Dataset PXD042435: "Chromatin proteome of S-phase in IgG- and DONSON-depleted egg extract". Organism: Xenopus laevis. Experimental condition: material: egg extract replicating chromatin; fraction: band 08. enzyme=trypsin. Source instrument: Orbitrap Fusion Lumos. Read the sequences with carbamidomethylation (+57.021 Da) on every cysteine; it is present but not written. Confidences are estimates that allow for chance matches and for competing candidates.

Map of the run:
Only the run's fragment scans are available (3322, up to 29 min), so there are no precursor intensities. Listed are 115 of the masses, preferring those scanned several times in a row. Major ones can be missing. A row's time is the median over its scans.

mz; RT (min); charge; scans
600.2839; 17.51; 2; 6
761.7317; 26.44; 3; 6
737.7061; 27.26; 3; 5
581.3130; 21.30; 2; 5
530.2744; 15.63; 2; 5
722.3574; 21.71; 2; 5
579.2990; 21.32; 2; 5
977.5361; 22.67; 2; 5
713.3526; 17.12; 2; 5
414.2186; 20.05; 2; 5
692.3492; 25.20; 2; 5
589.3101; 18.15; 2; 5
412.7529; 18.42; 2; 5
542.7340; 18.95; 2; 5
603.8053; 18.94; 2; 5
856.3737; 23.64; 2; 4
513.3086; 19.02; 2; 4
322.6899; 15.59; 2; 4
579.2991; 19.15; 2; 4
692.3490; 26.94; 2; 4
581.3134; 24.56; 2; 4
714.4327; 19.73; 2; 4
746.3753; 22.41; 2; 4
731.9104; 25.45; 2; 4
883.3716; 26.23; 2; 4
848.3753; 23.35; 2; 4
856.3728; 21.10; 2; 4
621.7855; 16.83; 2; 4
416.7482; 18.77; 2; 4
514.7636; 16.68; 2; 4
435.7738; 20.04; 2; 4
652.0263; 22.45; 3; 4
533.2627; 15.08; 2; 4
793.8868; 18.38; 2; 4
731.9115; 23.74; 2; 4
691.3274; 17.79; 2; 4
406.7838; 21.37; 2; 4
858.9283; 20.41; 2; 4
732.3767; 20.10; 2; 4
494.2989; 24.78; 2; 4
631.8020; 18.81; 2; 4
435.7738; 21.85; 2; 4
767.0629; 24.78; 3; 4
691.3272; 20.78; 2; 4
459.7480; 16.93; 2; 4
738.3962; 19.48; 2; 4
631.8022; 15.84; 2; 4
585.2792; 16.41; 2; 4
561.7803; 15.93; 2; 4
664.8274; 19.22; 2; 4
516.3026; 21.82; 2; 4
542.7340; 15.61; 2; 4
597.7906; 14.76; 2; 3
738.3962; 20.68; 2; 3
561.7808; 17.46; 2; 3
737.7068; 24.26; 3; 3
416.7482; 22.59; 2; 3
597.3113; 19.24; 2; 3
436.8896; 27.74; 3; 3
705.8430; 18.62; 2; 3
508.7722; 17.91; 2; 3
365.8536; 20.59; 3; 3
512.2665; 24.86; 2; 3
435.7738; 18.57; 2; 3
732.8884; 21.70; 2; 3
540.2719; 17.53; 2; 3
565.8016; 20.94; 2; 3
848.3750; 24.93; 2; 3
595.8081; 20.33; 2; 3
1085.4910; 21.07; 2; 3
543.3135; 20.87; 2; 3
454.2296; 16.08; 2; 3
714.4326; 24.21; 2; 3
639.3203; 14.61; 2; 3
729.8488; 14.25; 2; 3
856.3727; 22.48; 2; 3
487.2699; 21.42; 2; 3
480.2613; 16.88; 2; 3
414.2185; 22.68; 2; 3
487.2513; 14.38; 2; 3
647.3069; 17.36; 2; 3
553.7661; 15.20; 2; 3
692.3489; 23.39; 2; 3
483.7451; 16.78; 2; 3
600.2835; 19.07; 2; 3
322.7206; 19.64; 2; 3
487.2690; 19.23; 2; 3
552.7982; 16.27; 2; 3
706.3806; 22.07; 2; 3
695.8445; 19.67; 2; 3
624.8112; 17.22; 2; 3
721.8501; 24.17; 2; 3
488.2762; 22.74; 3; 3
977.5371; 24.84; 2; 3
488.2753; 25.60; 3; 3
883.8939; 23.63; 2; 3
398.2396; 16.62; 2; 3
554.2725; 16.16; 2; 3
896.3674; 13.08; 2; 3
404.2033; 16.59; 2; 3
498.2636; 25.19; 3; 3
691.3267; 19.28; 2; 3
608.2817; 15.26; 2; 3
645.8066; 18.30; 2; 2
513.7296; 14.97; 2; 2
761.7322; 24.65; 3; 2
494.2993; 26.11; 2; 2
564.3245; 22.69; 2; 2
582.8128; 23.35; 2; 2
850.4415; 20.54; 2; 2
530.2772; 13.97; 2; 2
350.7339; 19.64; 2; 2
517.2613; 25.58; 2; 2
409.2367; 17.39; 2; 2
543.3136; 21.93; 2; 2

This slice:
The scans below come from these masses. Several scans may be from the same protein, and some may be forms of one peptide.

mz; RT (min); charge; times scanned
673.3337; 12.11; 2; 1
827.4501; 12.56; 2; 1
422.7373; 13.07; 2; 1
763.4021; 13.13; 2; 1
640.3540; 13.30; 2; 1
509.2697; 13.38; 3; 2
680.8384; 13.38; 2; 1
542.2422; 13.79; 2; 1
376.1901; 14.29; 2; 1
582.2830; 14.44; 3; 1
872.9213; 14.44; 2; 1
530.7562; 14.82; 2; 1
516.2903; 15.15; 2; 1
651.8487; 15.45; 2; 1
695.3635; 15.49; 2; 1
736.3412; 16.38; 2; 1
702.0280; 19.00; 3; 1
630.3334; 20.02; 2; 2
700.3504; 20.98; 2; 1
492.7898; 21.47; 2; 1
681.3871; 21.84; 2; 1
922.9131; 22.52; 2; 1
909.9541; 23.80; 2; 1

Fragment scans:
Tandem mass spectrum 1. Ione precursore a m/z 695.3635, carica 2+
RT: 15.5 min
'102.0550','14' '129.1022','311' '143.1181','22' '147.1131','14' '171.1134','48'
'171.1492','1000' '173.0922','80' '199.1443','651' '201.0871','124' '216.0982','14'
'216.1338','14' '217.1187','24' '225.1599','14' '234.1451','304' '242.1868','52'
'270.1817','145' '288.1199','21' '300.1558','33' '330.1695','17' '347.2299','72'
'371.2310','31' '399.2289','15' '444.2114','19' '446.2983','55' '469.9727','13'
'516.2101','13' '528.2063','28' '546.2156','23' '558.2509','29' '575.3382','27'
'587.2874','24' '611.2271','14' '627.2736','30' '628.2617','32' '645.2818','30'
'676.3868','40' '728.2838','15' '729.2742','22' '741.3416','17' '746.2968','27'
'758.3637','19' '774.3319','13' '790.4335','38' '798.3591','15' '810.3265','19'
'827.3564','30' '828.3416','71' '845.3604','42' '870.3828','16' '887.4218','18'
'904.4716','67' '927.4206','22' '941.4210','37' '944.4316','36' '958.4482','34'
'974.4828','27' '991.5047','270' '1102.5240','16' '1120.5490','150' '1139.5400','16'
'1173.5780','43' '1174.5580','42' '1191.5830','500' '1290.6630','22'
Proposed sequence: VVAESNNTEVIKS
Match probability: 0.99
Runners-up: -
Protein: Keratin, type I cytoskeletal 18-A (krt18-a, P08802) (or a close relative)
Fragment annotation: y2+ 234.15, y3+ 347.23, y4+ 446.30, y5+ 575.34, y6+ 676.39, y7+ 790.43, y8+ 904.47, y9+ 991.50, y10+ 1120.55, y11+ 1191.58, y12+ 1290.66, b2+ 199.14, b3+ 270.18, b4+ 399.23, b9+ 944.43, y2-H2O+ 216.13, y2-NH3+ 217.12, y9-NH3+ 974.48, y11-H2O+ 1173.58, y11-NH3+ 1174.56, y11-H2O++ 587.29, b8-NH3+ 798.36, a2+ 171.15, a3+ 242.19, a4+ 371.23, int. VA-CO 143.12, int. VA 171.11, int. AE-CO 173.09, int. AE 201.09, int. NT 216.10, int. AES 288.12, int. VAE 300.16, int. NTEV 444.21, Imm-E 102.06

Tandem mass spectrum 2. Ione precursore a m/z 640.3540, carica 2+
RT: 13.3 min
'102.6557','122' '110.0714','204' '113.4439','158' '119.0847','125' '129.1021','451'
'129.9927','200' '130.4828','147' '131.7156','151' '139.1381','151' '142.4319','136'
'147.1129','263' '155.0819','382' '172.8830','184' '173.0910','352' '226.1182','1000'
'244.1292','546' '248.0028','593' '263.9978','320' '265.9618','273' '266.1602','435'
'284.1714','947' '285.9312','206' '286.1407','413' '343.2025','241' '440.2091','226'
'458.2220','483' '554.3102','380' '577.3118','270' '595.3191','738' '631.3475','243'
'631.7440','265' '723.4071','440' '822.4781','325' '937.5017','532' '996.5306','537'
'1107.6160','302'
Proposed sequence: ATAVDVKPVDHK
Match probability: 0.99
Runners-up: -
Protein: Replication protein A 70 kDa DNA-binding subunit (rpa1, Q01588)
Fragment annotation: y1+ 147.11, y2+ 284.17, y5+ 595.32, y6+ 723.41, y7+ 822.48, y8+ 937.50, y10+ 1107.62, y10++ 554.31, b2+ 173.09, b3+ 244.13, b4+ 343.20, b5+ 458.22, b10+ 996.53, y1-H2O+ 129.10, y2-H2O+ 266.16, y5-H2O+ 577.31, b2-H2O+ 155.08, b3-H2O+ 226.12, b5-H2O+ 440.21, precursor-H2O++ 631.35, int. AVD 286.14, Imm-H 110.07

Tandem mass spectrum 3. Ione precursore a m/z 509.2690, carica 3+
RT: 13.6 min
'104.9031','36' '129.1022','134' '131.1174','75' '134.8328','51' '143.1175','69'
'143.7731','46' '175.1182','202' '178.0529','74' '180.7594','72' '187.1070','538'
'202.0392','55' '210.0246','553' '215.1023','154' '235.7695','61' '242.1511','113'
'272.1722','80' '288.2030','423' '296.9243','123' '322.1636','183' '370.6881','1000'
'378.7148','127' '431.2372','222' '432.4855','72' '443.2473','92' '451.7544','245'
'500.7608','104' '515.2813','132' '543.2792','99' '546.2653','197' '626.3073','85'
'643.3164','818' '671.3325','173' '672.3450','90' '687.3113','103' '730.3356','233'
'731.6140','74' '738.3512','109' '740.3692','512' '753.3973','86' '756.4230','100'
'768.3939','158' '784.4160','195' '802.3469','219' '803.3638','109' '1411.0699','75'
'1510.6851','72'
Proposed sequence: no confident match

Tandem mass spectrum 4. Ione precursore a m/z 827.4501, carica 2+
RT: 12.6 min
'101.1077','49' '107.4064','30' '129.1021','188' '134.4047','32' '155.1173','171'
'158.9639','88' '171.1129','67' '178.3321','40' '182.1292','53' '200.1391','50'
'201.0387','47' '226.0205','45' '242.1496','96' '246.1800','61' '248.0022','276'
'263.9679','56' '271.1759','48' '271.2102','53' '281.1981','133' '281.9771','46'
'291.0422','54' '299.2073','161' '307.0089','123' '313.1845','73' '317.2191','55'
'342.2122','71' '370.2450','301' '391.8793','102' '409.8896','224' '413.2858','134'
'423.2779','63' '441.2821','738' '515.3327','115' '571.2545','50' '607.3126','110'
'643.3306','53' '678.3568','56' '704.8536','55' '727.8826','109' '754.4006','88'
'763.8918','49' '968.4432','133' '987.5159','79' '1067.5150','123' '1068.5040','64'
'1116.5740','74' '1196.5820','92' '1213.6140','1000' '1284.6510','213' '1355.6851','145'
Proposed sequence: KAVAAPEGGNKENAAVK
Match probability: 0.99
Runners-up: -
Protein: Protein B4 (b4, P15308)
Fragment annotation: y2+ 246.18, y3+ 317.22, y10+ 987.52, y11+ 1116.57, y12+ 1213.61, y12++ 607.31, y13+ 1284.65, y14+ 1355.69, y14++ 678.36, y15++ 727.88, b2+ 200.14, b3+ 299.21, b4+ 370.25, b5+ 441.28, b15++ 704.85, b16++ 754.40, y1-H2O+ 129.10, y12-NH3+ 1196.58, b2-H2O+ 182.13, b3-H2O+ 281.20, b5-H2O+ 423.28, a1+ 101.11, a3+ 271.21, a5+ 413.29, int. AV 171.11, int. AVA 242.15, int. AVAA 313.18

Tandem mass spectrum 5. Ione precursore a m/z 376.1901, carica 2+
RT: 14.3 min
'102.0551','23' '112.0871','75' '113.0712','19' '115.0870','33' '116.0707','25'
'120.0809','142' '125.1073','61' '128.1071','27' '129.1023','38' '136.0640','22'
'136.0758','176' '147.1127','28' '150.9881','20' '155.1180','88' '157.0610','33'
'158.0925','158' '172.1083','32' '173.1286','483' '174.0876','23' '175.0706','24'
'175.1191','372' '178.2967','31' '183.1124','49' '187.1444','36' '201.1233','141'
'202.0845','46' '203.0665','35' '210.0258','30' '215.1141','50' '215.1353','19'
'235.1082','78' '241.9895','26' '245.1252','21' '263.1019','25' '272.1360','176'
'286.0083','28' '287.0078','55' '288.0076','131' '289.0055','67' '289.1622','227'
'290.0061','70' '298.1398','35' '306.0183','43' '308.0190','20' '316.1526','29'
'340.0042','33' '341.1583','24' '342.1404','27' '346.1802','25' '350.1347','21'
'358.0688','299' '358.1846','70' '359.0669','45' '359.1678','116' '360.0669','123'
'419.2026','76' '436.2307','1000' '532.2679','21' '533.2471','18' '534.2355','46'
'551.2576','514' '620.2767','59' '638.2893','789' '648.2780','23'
Proposed sequence: LSDFGGR
Match probability: 0.90
Runners-up: -
Protein: Replication protein A 70 kDa DNA-binding subunit (rpa1, Q01588)
Fragment annotation: y1+ 175.12, y3+ 289.16, y4+ 436.23, y5+ 551.26, y6+ 638.29, b2+ 201.12, b3+ 316.15, y1-NH3+ 158.09, y2-NH3+ 215.11, y3-NH3+ 272.14, y4-NH3+ 419.20, y5-H2O+ 533.25, y5-NH3+ 534.24, y6-H2O+ 620.28, b2-H2O+ 183.11, b3-H2O+ 298.14, a2+ 173.13, int. SD-CO 175.07, int. SD 203.07, int. DF-CO 235.11, int. DF 263.10, int. SDF 350.13, Imm-R-NH3 112.09, Imm-F 120.08

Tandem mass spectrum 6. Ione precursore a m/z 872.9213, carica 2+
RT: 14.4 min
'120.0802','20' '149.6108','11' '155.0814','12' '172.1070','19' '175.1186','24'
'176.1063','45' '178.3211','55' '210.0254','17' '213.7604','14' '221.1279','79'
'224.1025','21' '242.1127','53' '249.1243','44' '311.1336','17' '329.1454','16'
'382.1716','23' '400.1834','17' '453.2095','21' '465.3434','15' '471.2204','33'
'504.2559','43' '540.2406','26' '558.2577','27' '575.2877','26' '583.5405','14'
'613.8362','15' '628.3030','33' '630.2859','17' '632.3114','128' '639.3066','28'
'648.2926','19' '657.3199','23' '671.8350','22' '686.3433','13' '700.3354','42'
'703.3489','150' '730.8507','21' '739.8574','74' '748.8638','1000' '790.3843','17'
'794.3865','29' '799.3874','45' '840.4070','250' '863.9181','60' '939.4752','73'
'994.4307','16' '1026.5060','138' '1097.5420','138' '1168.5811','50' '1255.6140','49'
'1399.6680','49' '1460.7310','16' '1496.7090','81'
Proposed sequence: FTPGSSAASVHAGAGGSGAR
Match probability: 0.99
Runners-up: -
Protein: Keratin, type I cytoskeletal 18-A (krt18-a, P08802) (or a close relative)
Fragment annotation: y1+ 175.12, y6+ 504.26, y7+ 575.29, y8+ 632.31, y9+ 703.35, y10+ 840.41, y11+ 939.48, y12+ 1026.51, y13+ 1097.54, y14+ 1168.58, y15+ 1255.61, y17+ 1399.67, y17++ 700.34, y18+ 1496.71, y18++ 748.86, y19++ 799.39, b2+ 249.12, b7+ 648.29, y7-NH3+ 558.26, y18-H2O++ 739.86, y19-H2O++ 790.38, b7-H2O+ 630.29, a2+ 221.13, precursor-H2O++ 863.92, int. PG 155.08, int. PGS-H2O 224.10, int. PGS 242.11, int. PGSS 329.15, int. PGSSA 400.18, int. PGSSAA 471.22, Imm-F 120.08

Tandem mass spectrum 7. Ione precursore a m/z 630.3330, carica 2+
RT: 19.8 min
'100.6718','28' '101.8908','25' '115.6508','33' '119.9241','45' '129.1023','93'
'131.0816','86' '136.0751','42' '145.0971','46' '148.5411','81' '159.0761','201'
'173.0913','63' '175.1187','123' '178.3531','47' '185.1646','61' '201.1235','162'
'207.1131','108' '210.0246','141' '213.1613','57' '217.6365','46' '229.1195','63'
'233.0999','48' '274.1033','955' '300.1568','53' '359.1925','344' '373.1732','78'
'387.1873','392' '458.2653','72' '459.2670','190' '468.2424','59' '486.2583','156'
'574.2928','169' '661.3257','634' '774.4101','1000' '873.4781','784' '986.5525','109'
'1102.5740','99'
Proposed sequence: GDLTVNEKIDR
Match probability: 0.40
Runners-up: other (0.60)
Protein: Cadherin domain-containing protein (XELAEV_18021562mg, A0A974HRQ2), if the peptide is right
Fragment annotation: y1+ 175.12, y6+ 774.41, y7+ 873.48, b4+ 387.19, b5+ 486.26, b5-H2O+ 468.24, a4+ 359.19

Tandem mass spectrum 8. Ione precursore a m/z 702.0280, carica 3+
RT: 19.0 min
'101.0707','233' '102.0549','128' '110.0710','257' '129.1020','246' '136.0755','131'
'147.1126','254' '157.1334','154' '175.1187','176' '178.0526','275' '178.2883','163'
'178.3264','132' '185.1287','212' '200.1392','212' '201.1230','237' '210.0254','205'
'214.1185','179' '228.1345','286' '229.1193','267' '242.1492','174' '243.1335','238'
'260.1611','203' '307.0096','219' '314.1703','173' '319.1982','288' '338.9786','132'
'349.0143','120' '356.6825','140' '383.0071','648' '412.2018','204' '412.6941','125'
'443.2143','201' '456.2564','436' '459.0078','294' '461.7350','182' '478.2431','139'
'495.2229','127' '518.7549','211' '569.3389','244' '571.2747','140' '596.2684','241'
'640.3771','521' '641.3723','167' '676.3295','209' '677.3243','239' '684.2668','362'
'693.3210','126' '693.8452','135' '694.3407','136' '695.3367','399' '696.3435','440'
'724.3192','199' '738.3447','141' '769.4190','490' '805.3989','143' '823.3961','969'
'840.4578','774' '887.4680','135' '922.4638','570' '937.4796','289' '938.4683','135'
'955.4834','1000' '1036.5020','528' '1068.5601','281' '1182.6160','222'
Proposed sequence: VEEHTVQVNLDAEALHTAK
Match probability: 0.99
Runners-up: -
Protein: Keratin, type I cytoskeletal 18-A (krt18-a, P08802) (or a close relative)
Fragment annotation: y1+ 147.11, y3+ 319.20, y4+ 456.26, y5+ 569.34, y6+ 640.38, y7+ 769.42, y8+ 840.46, y9+ 955.48, y9++ 478.24, y10+ 1068.56, y11+ 1182.62, y17++ 938.47, b2+ 229.12, b4+ 495.22, b5+ 596.27, b6+ 695.34, b7+ 823.40, b7++ 412.20, b8+ 922.46, b8++ 461.74, b9+ 1036.50, b9++ 518.75, y1-H2O+ 129.10, y2-H2O+ 200.14, y9-H2O+ 937.48, b6-H2O+ 677.32, a2+ 201.12, precursor-NH3+++ 696.34, int. AL-CO 157.13, int. AL 185.13, int. VN 214.12, int. VQ 228.13, int. EAL 314.17, Imm-Q 101.07, Imm-E 102.05, Imm-H 110.07

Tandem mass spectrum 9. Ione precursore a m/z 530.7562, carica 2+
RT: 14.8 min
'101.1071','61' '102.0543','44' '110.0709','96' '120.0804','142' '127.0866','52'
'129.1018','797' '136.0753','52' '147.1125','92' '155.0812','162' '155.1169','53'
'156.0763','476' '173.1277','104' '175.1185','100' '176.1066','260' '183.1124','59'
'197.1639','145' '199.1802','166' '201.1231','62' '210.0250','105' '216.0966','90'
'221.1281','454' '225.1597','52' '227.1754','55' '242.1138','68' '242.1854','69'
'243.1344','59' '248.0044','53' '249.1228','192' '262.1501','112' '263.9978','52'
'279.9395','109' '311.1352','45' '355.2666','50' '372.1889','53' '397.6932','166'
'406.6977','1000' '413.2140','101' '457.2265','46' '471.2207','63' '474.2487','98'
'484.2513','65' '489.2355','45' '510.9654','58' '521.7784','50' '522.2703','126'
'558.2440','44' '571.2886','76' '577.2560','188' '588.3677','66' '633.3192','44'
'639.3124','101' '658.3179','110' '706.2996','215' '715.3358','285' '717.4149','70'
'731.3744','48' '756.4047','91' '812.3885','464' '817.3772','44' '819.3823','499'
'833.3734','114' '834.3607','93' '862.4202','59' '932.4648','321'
Compared with scan 6, the neutral mass is about 684.33 Da lighter. Shared peaks include that scan's b2+. Shifted by that mass: scan 6's y10+ to 156.08 (y1+ here), y13+ to 413.21 (y4+ here), y14+ to 484.25 (y5+ here), y15+ to 571.29 (y6+ here), y17+ to 715.34 (y8+ here).
Proposed sequence: FTPGSSAASVH
Match probability: 0.99
Runners-up: -
Protein: Keratin, type I cytoskeletal 18-A (krt18-a, P08802) (or a close relative)
Fragment annotation: y1+ 156.08, y4+ 413.21, y5+ 484.25, y6+ 571.29, y7+ 658.32, y8+ 715.34, y9+ 812.39, y9++ 406.70, y10++ 457.23, b2+ 249.12, b6+ 577.26, y9-H2O++ 397.69, a2+ 221.13, int. PG-CO 127.09, int. PG 155.08, int. PGS 242.11, int. PGSSAA 471.22, Imm-H 110.07, Imm-F 120.08

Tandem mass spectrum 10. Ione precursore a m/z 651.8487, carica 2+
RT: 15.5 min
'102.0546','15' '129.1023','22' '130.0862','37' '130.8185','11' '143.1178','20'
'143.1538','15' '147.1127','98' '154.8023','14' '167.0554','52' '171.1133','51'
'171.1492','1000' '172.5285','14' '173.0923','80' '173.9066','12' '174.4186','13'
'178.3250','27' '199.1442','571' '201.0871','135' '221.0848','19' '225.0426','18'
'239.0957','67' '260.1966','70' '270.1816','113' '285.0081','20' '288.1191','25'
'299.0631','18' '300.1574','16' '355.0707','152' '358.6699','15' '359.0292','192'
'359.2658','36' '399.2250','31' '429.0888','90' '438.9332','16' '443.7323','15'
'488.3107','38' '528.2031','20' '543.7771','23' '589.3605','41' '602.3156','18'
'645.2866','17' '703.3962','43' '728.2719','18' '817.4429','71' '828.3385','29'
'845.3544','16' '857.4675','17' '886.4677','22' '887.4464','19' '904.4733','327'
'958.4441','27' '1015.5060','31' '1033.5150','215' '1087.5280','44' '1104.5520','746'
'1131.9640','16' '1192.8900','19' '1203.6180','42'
Against scan 1, the neutral mass is about 87.03 Da lighter. The peaks in common include scan 1's b2+, b3+ and b4+. Moved by the same mass: that scan's y2+ to 147.11 (y1+ here), y3+ to 260.20 (y2+ here), y4+ to 359.27 (y3+ here), y5+ to 488.31 (y4+ here), y6+ to 589.36 (y5+ here).
Proposed sequence: VVAESNNTEVIK
Match probability: 0.99
Runners-up: -
Protein: Keratin, type I cytoskeletal 18-A (krt18-a, P08802) (or a close relative)
Fragment annotation: y1+ 147.11, y2+ 260.20, y3+ 359.27, y4+ 488.31, y5+ 589.36, y6+ 703.40, y7+ 817.44, y8+ 904.47, y9+ 1033.52, y10+ 1104.55, y11+ 1203.62, y11++ 602.32, b2+ 199.14, b3+ 270.18, b4+ 399.23, y1-H2O+ 129.10, y1-NH3+ 130.09, y8-H2O+ 886.47, y8-NH3+ 887.45, y8-H2O++ 443.73, y9-H2O+ 1015.51, y10-NH3+ 1087.53, y10-H2O++ 543.78, a2+ 171.15, int. VA-CO 143.12, int. VA 171.11, int. AE-CO 173.09, int. AE 201.09, int. AES 288.12, int. VAE 300.16, Imm-E 102.05

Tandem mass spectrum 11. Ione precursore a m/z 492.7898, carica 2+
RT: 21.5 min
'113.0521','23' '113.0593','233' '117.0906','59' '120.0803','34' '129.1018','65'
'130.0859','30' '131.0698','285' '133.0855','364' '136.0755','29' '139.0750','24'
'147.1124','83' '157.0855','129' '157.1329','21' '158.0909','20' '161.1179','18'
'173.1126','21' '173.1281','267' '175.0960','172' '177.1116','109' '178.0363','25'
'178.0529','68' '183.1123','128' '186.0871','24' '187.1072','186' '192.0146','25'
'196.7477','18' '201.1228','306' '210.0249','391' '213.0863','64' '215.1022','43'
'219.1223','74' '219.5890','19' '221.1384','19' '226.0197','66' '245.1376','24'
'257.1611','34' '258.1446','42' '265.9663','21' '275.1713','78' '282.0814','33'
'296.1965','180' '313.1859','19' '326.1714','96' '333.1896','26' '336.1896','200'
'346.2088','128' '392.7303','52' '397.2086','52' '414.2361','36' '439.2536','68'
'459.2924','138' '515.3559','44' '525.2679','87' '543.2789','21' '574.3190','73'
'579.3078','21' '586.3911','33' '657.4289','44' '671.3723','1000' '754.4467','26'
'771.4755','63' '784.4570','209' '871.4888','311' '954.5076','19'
Proposed sequence: ISLPDIAQK
Match probability: 0.99
Runners-up: -
Protein: 26S proteasome non-ATPase regulatory subunit 3 (XELAEV_18043155mg, A0A974H2J6)
Fragment annotation: y1+ 147.11, y2+ 275.17, y3+ 346.21, y4+ 459.29, y5+ 574.32, y6+ 671.37, y6++ 336.19, y7+ 784.46, y7++ 392.73, y8+ 871.49, b2+ 201.12, y1-H2O+ 129.10, y1-NH3+ 130.09, y2-H2O+ 257.16, y2-NH3+ 258.14, b2-H2O+ 183.11, b3-H2O+ 296.20, a2+ 173.13, int. PD 213.09, int. IAQ 313.19, int. LPD 326.17, int. PDIA 397.21, int. LPDI 439.25, int. PDIAQ 525.27
Further peaks fit a co-eluting peptide: DVNAAIAAIK/2 at m/z 493.29, with b2+ 215.10, y5+ 515.36, y6+ 586.39, y7+ 657.43, y8+ 771.48

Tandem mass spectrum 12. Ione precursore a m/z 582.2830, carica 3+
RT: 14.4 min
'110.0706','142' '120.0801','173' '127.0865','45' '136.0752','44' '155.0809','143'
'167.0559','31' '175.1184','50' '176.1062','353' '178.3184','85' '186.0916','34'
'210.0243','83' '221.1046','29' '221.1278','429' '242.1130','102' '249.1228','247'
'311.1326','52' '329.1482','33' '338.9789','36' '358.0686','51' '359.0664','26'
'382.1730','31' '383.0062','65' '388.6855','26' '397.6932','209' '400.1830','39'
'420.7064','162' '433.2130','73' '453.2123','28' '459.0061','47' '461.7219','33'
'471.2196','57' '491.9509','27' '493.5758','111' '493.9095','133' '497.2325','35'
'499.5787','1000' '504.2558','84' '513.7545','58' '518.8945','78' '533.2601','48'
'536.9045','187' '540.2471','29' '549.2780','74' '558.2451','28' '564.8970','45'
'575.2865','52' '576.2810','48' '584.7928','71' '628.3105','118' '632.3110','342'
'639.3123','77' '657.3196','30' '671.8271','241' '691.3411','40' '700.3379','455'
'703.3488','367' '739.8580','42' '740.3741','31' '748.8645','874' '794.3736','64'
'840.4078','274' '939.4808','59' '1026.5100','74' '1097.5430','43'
Same neutral mass as scan 6, in a different charge state and at about the same time. Recurring here: scan 6's y8+, y9+, y10+, y11+, y12+, y13+, y17++ and y18++.
Proposed sequence: FTPGSSAASVHAGAGGSGAR
Match probability: 0.99
Runners-up: -
Protein: Keratin, type I cytoskeletal 18-A (krt18-a, P08802) (or a close relative)
Fragment annotation: y1+ 175.12, y6+ 504.26, y7+ 575.29, y8+ 632.31, y9+ 703.35, y10+ 840.41, y10++ 420.71, y11+ 939.48, y12+ 1026.51, y12++ 513.75, y13+ 1097.54, y13++ 549.28, y14++ 584.79, y15++ 628.31, y16++ 671.83, y17++ 700.34, y18++ 748.86, y18+++ 499.58, y19+++ 533.26, b2+ 249.12, y11-NH3++ 461.72, y17-H2O++ 691.34, y18-H2O++ 739.86, a2+ 221.13, precursor-H2O+++ 576.28, int. PG-CO 127.09, int. PG 155.08, int. PGS 242.11, int. PGSS 329.15, int. PGSSA 400.18, int. PGSSAA 471.22, Imm-H 110.07, Imm-F 120.08

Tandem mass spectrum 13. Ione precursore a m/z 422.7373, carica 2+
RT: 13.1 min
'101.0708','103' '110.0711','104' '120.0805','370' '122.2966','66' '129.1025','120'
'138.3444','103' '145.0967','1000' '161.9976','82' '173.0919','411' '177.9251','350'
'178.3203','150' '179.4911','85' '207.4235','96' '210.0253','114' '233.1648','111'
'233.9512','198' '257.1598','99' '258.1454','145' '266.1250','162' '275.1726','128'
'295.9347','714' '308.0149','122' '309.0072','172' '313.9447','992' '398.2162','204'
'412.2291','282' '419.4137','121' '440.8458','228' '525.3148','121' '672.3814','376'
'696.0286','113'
Proposed sequence: TAFIHQK
Match probability: 0.98
Runners-up: -
Protein: Aladin seven-bladed propeller domain-containing protein (XELAEV_18013592mg, A0A974DPV8)
Fragment annotation: y2+ 275.17, y3+ 412.23, y4+ 525.31, y5+ 672.38, b2+ 173.09, y1-H2O+ 129.10, y2-H2O+ 257.16, y2-NH3+ 258.15, a2+ 145.10, int. FIH 398.22, Imm-Q 101.07, Imm-H 110.07, Imm-F 120.08

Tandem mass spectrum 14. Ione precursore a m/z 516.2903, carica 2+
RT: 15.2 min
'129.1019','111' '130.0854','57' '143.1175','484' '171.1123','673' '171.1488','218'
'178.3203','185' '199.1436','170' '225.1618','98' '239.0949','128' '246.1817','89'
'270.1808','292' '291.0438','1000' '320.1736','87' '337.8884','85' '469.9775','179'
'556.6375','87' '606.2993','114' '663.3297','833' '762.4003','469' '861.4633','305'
Proposed sequence: AVVVGGSTDVK
Match probability: 0.99
Runners-up: -
Protein: Intracellular hyaluronan-binding protein 4.S (habp4.S, Q6NRY1)
Fragment annotation: y2+ 246.18, y6+ 606.30, y7+ 663.33, y8+ 762.40, y9+ 861.46, b2+ 171.11, b3+ 270.18, y1-H2O+ 129.10, y1-NH3+ 130.09, a2+ 143.12, int. VV-CO 171.15, int. VV 199.14

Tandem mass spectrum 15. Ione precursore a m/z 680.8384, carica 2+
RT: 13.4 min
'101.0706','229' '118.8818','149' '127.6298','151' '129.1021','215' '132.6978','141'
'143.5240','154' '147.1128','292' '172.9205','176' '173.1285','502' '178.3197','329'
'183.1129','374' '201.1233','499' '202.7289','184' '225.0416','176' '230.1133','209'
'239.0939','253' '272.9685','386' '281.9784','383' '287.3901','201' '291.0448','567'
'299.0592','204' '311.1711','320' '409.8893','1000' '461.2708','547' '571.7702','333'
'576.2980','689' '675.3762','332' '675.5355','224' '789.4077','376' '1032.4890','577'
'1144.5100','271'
Proposed sequence: VTQNENVDSQVK
Match probability: 0.99
Runners-up: -
Protein: Intracellular hyaluronan-binding protein 4.S (habp4.S, Q6NRY1)
Fragment annotation: y1+ 147.11, y4+ 461.27, y5+ 576.30, y7+ 789.41, y9+ 1032.49, b2+ 201.12, y1-H2O+ 129.10, y10-H2O++ 571.77, b2-H2O+ 183.11, b3-H2O+ 311.17, a2+ 173.13, int. TQ 230.11, Imm-Q 101.07

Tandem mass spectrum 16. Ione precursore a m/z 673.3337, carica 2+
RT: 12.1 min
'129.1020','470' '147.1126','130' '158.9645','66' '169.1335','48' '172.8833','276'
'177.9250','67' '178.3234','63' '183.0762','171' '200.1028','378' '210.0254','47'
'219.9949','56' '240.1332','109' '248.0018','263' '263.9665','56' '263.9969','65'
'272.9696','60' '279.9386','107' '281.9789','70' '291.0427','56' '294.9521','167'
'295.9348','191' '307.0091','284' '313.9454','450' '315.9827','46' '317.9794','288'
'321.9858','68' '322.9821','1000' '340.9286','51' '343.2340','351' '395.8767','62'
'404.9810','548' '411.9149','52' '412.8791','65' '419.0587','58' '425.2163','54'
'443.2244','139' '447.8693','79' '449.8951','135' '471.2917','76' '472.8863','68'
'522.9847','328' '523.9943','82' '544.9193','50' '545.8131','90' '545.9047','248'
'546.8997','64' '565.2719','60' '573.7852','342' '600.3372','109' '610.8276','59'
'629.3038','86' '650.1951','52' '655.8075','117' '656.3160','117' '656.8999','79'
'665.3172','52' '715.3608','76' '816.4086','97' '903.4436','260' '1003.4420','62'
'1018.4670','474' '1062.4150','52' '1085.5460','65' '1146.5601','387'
Proposed sequence: AQKDSTDEGAPVK
Match probability: 0.99
Runners-up: -
Protein: Protein B4 (b4, P15308)
Fragment annotation: y1+ 147.11, y3+ 343.23, y5+ 471.29, y6+ 600.34, y7+ 715.36, y8+ 816.41, y9+ 903.44, y10+ 1018.47, y11+ 1146.56, y11++ 573.79, b2+ 200.10, b4+ 443.22, y1-H2O+ 129.10, y11-NH3++ 565.27, y12-NH3++ 629.30, b2-NH3+ 183.08, b4-H2O+ 425.22

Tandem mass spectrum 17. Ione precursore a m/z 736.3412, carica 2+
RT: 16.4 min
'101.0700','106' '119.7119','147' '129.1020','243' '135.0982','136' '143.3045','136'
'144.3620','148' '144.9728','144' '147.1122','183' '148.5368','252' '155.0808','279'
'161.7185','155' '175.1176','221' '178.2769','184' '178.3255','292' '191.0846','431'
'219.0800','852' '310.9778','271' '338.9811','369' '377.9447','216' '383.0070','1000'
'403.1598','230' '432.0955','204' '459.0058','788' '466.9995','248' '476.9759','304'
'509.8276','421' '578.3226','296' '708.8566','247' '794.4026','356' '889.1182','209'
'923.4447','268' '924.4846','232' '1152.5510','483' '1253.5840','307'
Proposed sequence: M(+15.99)ATTQETDGFQVK
Match probability: 0.99
Runners-up: -
Protein: DM2 domain-containing protein (XELAEV_18043363mg, A0A974BWK0)
Fragment annotation: y1+ 147.11, y5+ 578.32, y7+ 794.40, y8+ 923.44, y10+ 1152.55, y11+ 1253.58, b2+ 219.08, y1-H2O+ 129.10, b2-CH4SO+ 155.08, b4-H2O+ 403.16, a2+ 191.08, Imm-Q 101.07

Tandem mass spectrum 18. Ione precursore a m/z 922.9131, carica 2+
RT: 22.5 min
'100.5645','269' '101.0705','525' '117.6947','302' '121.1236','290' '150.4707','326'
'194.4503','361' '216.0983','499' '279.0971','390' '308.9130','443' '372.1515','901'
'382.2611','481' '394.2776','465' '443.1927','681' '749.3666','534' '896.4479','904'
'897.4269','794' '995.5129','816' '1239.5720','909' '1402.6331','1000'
Proposed sequence: NEQAYDEVFQNANFR
Match probability: 0.90
Runners-up: -
Protein: Replication protein A 70 kDa DNA-binding subunit (rpa1, Q01588)
Fragment annotation: y6+ 749.37, y7+ 896.45, y8+ 995.51, y10+ 1239.57, y11+ 1402.63, b3+ 372.15, b4+ 443.19, a2+ 216.10, int. YD 279.10, Imm-Q 101.07

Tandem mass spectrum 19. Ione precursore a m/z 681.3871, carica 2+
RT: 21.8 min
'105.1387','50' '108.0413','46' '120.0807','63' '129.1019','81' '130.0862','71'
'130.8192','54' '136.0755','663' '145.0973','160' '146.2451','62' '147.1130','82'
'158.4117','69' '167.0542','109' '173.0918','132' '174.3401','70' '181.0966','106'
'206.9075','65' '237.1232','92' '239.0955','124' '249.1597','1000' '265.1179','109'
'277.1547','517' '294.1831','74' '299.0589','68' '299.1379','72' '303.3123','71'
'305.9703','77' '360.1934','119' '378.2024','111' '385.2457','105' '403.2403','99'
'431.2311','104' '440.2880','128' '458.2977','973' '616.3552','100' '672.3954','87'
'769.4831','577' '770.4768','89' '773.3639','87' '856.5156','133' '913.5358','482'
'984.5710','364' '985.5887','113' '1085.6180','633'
Proposed sequence: IYTAGSPTIPTLK
Match probability: 0.99
Runners-up: -
Protein: Aladin seven-bladed propeller domain-containing protein (XELAEV_18013592mg, A0A974DPV8)
Fragment annotation: y1+ 147.11, y4+ 458.30, y7+ 769.48, y7++ 385.25, y8+ 856.52, y9+ 913.54, y10+ 984.57, y11+ 1085.62, b2+ 277.15, b3+ 378.20, y1-H2O+ 129.10, y1-NH3+ 130.09, y4-H2O+ 440.29, b3-H2O+ 360.19, b4-H2O+ 431.23, a2+ 249.16, int. TA-CO 145.10, int. TA 173.09, int. YT-CO 237.12, int. YT 265.12, Imm-Y 136.08

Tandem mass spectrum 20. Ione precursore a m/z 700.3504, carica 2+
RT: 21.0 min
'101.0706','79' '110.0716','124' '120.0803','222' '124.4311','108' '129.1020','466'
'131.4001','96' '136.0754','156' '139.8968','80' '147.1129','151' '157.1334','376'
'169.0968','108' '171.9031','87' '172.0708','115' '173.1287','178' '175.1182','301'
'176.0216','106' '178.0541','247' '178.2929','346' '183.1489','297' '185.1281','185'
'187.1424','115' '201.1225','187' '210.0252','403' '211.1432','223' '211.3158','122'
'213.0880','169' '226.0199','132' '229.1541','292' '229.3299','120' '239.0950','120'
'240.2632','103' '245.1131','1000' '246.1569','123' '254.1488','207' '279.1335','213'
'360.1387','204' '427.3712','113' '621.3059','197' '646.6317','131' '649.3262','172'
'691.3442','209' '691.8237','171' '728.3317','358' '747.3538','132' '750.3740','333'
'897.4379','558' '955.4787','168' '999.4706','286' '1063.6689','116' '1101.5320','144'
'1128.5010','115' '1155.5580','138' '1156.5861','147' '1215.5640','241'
Proposed sequence: AINGFFTSNATTR
Match probability: 0.99
Runners-up: -
Protein: 26S proteasome non-ATPase regulatory subunit 3 (XELAEV_18043155mg, A0A974H2J6)
Fragment annotation: y1+ 175.12, y6+ 649.33, y7+ 750.37, y8+ 897.44, y10+ 1101.53, y11+ 1215.56, b2+ 185.13, a2+ 157.13, precursor-H2O++ 691.34, Imm-F 120.08

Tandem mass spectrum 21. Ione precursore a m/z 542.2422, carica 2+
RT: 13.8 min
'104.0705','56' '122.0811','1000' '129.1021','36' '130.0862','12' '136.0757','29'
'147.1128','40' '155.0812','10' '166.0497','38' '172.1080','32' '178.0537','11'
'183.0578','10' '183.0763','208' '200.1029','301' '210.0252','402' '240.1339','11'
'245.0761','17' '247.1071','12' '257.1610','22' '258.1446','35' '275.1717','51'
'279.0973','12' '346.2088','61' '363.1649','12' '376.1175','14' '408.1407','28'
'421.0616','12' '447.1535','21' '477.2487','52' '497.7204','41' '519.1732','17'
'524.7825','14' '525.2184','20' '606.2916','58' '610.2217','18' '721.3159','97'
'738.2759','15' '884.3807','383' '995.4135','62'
Proposed sequence: AQYDEMAQK
Match probability: 0.99
Runners-up: -
Protein: Keratin, type I cytoskeletal 18-A (krt18-a, P08802) (or a close relative)
Fragment annotation: y1+ 147.11, y2+ 275.17, y3+ 346.21, y4+ 477.25, y5+ 606.29, y6+ 721.32, y7+ 884.38, b2+ 200.10, b3+ 363.16, b6+ 738.28, y1-H2O+ 129.10, y1-NH3+ 130.09, y2-H2O+ 257.16, y2-NH3+ 258.14, y8-NH3+ 995.41, y8-H2O++ 497.72, b2-NH3+ 183.08, a2+ 172.11, int. DE 245.08, int. YD 279.10, int. DEM 376.12, int. YDE 408.14, int. DEMA 447.15, Imm-Y 136.08

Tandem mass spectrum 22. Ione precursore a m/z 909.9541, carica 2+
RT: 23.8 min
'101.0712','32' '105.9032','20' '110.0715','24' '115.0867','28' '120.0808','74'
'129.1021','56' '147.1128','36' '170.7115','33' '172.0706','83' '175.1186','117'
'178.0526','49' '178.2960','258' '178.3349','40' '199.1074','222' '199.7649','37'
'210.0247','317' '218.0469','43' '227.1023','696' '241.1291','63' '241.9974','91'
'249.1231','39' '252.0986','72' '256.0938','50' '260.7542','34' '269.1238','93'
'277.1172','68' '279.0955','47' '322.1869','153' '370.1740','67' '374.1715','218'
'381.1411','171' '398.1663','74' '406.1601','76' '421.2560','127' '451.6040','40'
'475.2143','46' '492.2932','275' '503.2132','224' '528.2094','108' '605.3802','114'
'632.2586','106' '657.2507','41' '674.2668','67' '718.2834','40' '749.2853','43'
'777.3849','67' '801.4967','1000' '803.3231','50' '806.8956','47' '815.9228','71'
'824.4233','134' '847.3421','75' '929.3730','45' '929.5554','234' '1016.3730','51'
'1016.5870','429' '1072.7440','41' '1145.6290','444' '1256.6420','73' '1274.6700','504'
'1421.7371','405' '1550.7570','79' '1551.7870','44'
Proposed sequence: GNPEFEESQPVIAVFR
Match probability: 0.99
Runners-up: -
Protein: Aladin seven-bladed propeller domain-containing protein (XELAEV_18013592mg, A0A974DPV8)
Fragment annotation: y1+ 175.12, y2+ 322.19, y3+ 421.26, y4+ 492.29, y5+ 605.38, y7+ 801.50, y8+ 929.56, y9+ 1016.59, y10+ 1145.63, y11+ 1274.67, y12+ 1421.74, y14++ 824.42, b2+ 172.07, b3+ 269.12, b4+ 398.17, b7+ 803.32, b3-NH3+ 252.10, b4-NH3+ 381.14, b5-NH3+ 528.21, b6-NH3+ 657.25, a3+ 241.13, a4+ 370.17, int. PE-CO 199.11, int. PE 227.10, int. EF-CO 249.12, int. EF 277.12, int. PEF 374.17, int. EFE 406.16, int. PEFE 503.21, int. PEFEE 632.26, Imm-Q 101.07, Imm-F 120.08

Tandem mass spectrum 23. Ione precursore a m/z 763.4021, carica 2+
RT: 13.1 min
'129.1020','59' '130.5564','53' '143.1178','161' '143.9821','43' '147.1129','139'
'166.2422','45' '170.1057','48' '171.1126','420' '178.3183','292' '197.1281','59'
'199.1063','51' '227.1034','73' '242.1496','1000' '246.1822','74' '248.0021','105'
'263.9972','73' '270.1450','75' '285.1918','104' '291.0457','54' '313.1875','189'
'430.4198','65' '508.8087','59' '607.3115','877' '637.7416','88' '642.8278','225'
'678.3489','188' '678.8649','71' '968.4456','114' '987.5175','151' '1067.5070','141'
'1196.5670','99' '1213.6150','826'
Compared with scan 4, the neutral mass is about 128.10 Da lighter. Recurring here: that scan's y2+, y10+, y12+, y12++ and y14++. Moved by the same mass: that scan's b3+ to 171.11 (b2+ here), b4+ to 242.15 (b3+ here), b5+ to 313.19 (b4+ here).
Proposed sequence: AVAAPEGGNKENAAVK
Match probability: 0.90
Runners-up: -
Protein: Protein B4 (b4, P15308)
Fragment annotation: y1+ 147.11, y2+ 246.18, y10+ 987.52, y12+ 1213.62, y12++ 607.31, y13++ 642.83, y14++ 678.35, b2+ 171.11, b3+ 242.15, b4+ 313.19, y1-H2O+ 129.10, a2+ 143.12, a4+ 285.19, int. PE-CO 199.11, int. PE 227.10

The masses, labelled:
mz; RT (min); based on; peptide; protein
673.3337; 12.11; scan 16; AQKDSTDEGAPVK; b4
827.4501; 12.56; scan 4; KAVAAPEGGNKENAAVK; b4
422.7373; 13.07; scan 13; TAFIHQK; Aladin seven-bladed propeller domain-containing protein (A0A974DPV8)
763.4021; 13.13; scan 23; AVAAPEGGNKENAAVK; b4
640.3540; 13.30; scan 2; ATAVDVKPVDHK; rpa1
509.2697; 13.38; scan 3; unassigned; -
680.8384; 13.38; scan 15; VTQNENVDSQVK; habp4.S
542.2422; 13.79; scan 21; AQYDEMAQK; krt18-a (or a close relative)
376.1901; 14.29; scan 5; LSDFGGR; rpa1
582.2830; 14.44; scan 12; FTPGSSAASVHAGAGGSGAR; krt18-a (or a close relative)
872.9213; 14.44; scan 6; FTPGSSAASVHAGAGGSGAR; krt18-a (or a close relative)
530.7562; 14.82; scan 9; FTPGSSAASVH; krt18-a (or a close relative)
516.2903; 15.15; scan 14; AVVVGGSTDVK; habp4.S
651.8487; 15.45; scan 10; VVAESNNTEVIK; krt18-a (or a close relative)
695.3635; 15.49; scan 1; VVAESNNTEVIKS; krt18-a (or a close relative)
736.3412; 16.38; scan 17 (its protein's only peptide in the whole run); M(+15.99)ATTQETDGFQVK; DM2 domain-containing protein (A0A974BWK0) (rests on one peptide)
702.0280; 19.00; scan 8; VEEHTVQVNLDAEALHTAK; krt18-a (or a close relative)
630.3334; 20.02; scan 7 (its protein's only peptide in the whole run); GDLTVNEKIDR (only a guess); Cadherin domain-containing protein (A0A974HRQ2), if the peptide is right (rests on one peptide)
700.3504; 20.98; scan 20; AINGFFTSNATTR; 26S proteasome non-ATPase regulatory subunit 3 (A0A974H2J6)
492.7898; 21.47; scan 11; ISLPDIAQK; 26S proteasome non-ATPase regulatory subunit 3 (A0A974H2J6)
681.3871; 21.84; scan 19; IYTAGSPTIPTLK; Aladin seven-bladed propeller domain-containing protein (A0A974DPV8)
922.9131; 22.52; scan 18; NEQAYDEVFQNANFR; rpa1
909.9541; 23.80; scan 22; GNPEFEESQPVIAVFR; Aladin seven-bladed propeller domain-containing protein (A0A974DPV8)

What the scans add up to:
- Scans 1, 6, 8, 9, 10, 12 and 21: 6 peptides of Keratin, type I cytoskeletal 18-A (krt18-a, P08802). These scans cover residues 28-47, 252-260, 273-291 and 416-428 of its 428 residues.
- Scans 2, 5 and 18: 3 peptides of Replication protein A 70 kDa DNA-binding subunit (rpa1, Q01588). These scans cover residues 374-380, 545-559 and 580-591 of its 609 residues.
- Scans 4, 16 and 23: 3 peptides of Protein B4 (b4, P15308). These scans cover residues 5-21 and 251-263 of its 273 residues.
- Scans 11 and 20: 2 peptides of 26S proteasome non-ATPase regulatory subunit 3 (XELAEV_18043155mg, A0A974H2J6). These scans cover residues 129-141 and 430-438 of its 547 residues.
- Scans 13, 19 and 22: 3 peptides of Aladin seven-bladed propeller domain-containing protein (XELAEV_18013592mg, A0A974DPV8). These scans cover residues 67-73, 177-189 and 417-432 of its 526 residues.
- Scans 14 and 15: 2 peptides of Intracellular hyaluronan-binding protein 4.S (habp4.S, Q6NRY1). These scans cover residues 81-91 and 108-119 of its 379 residues.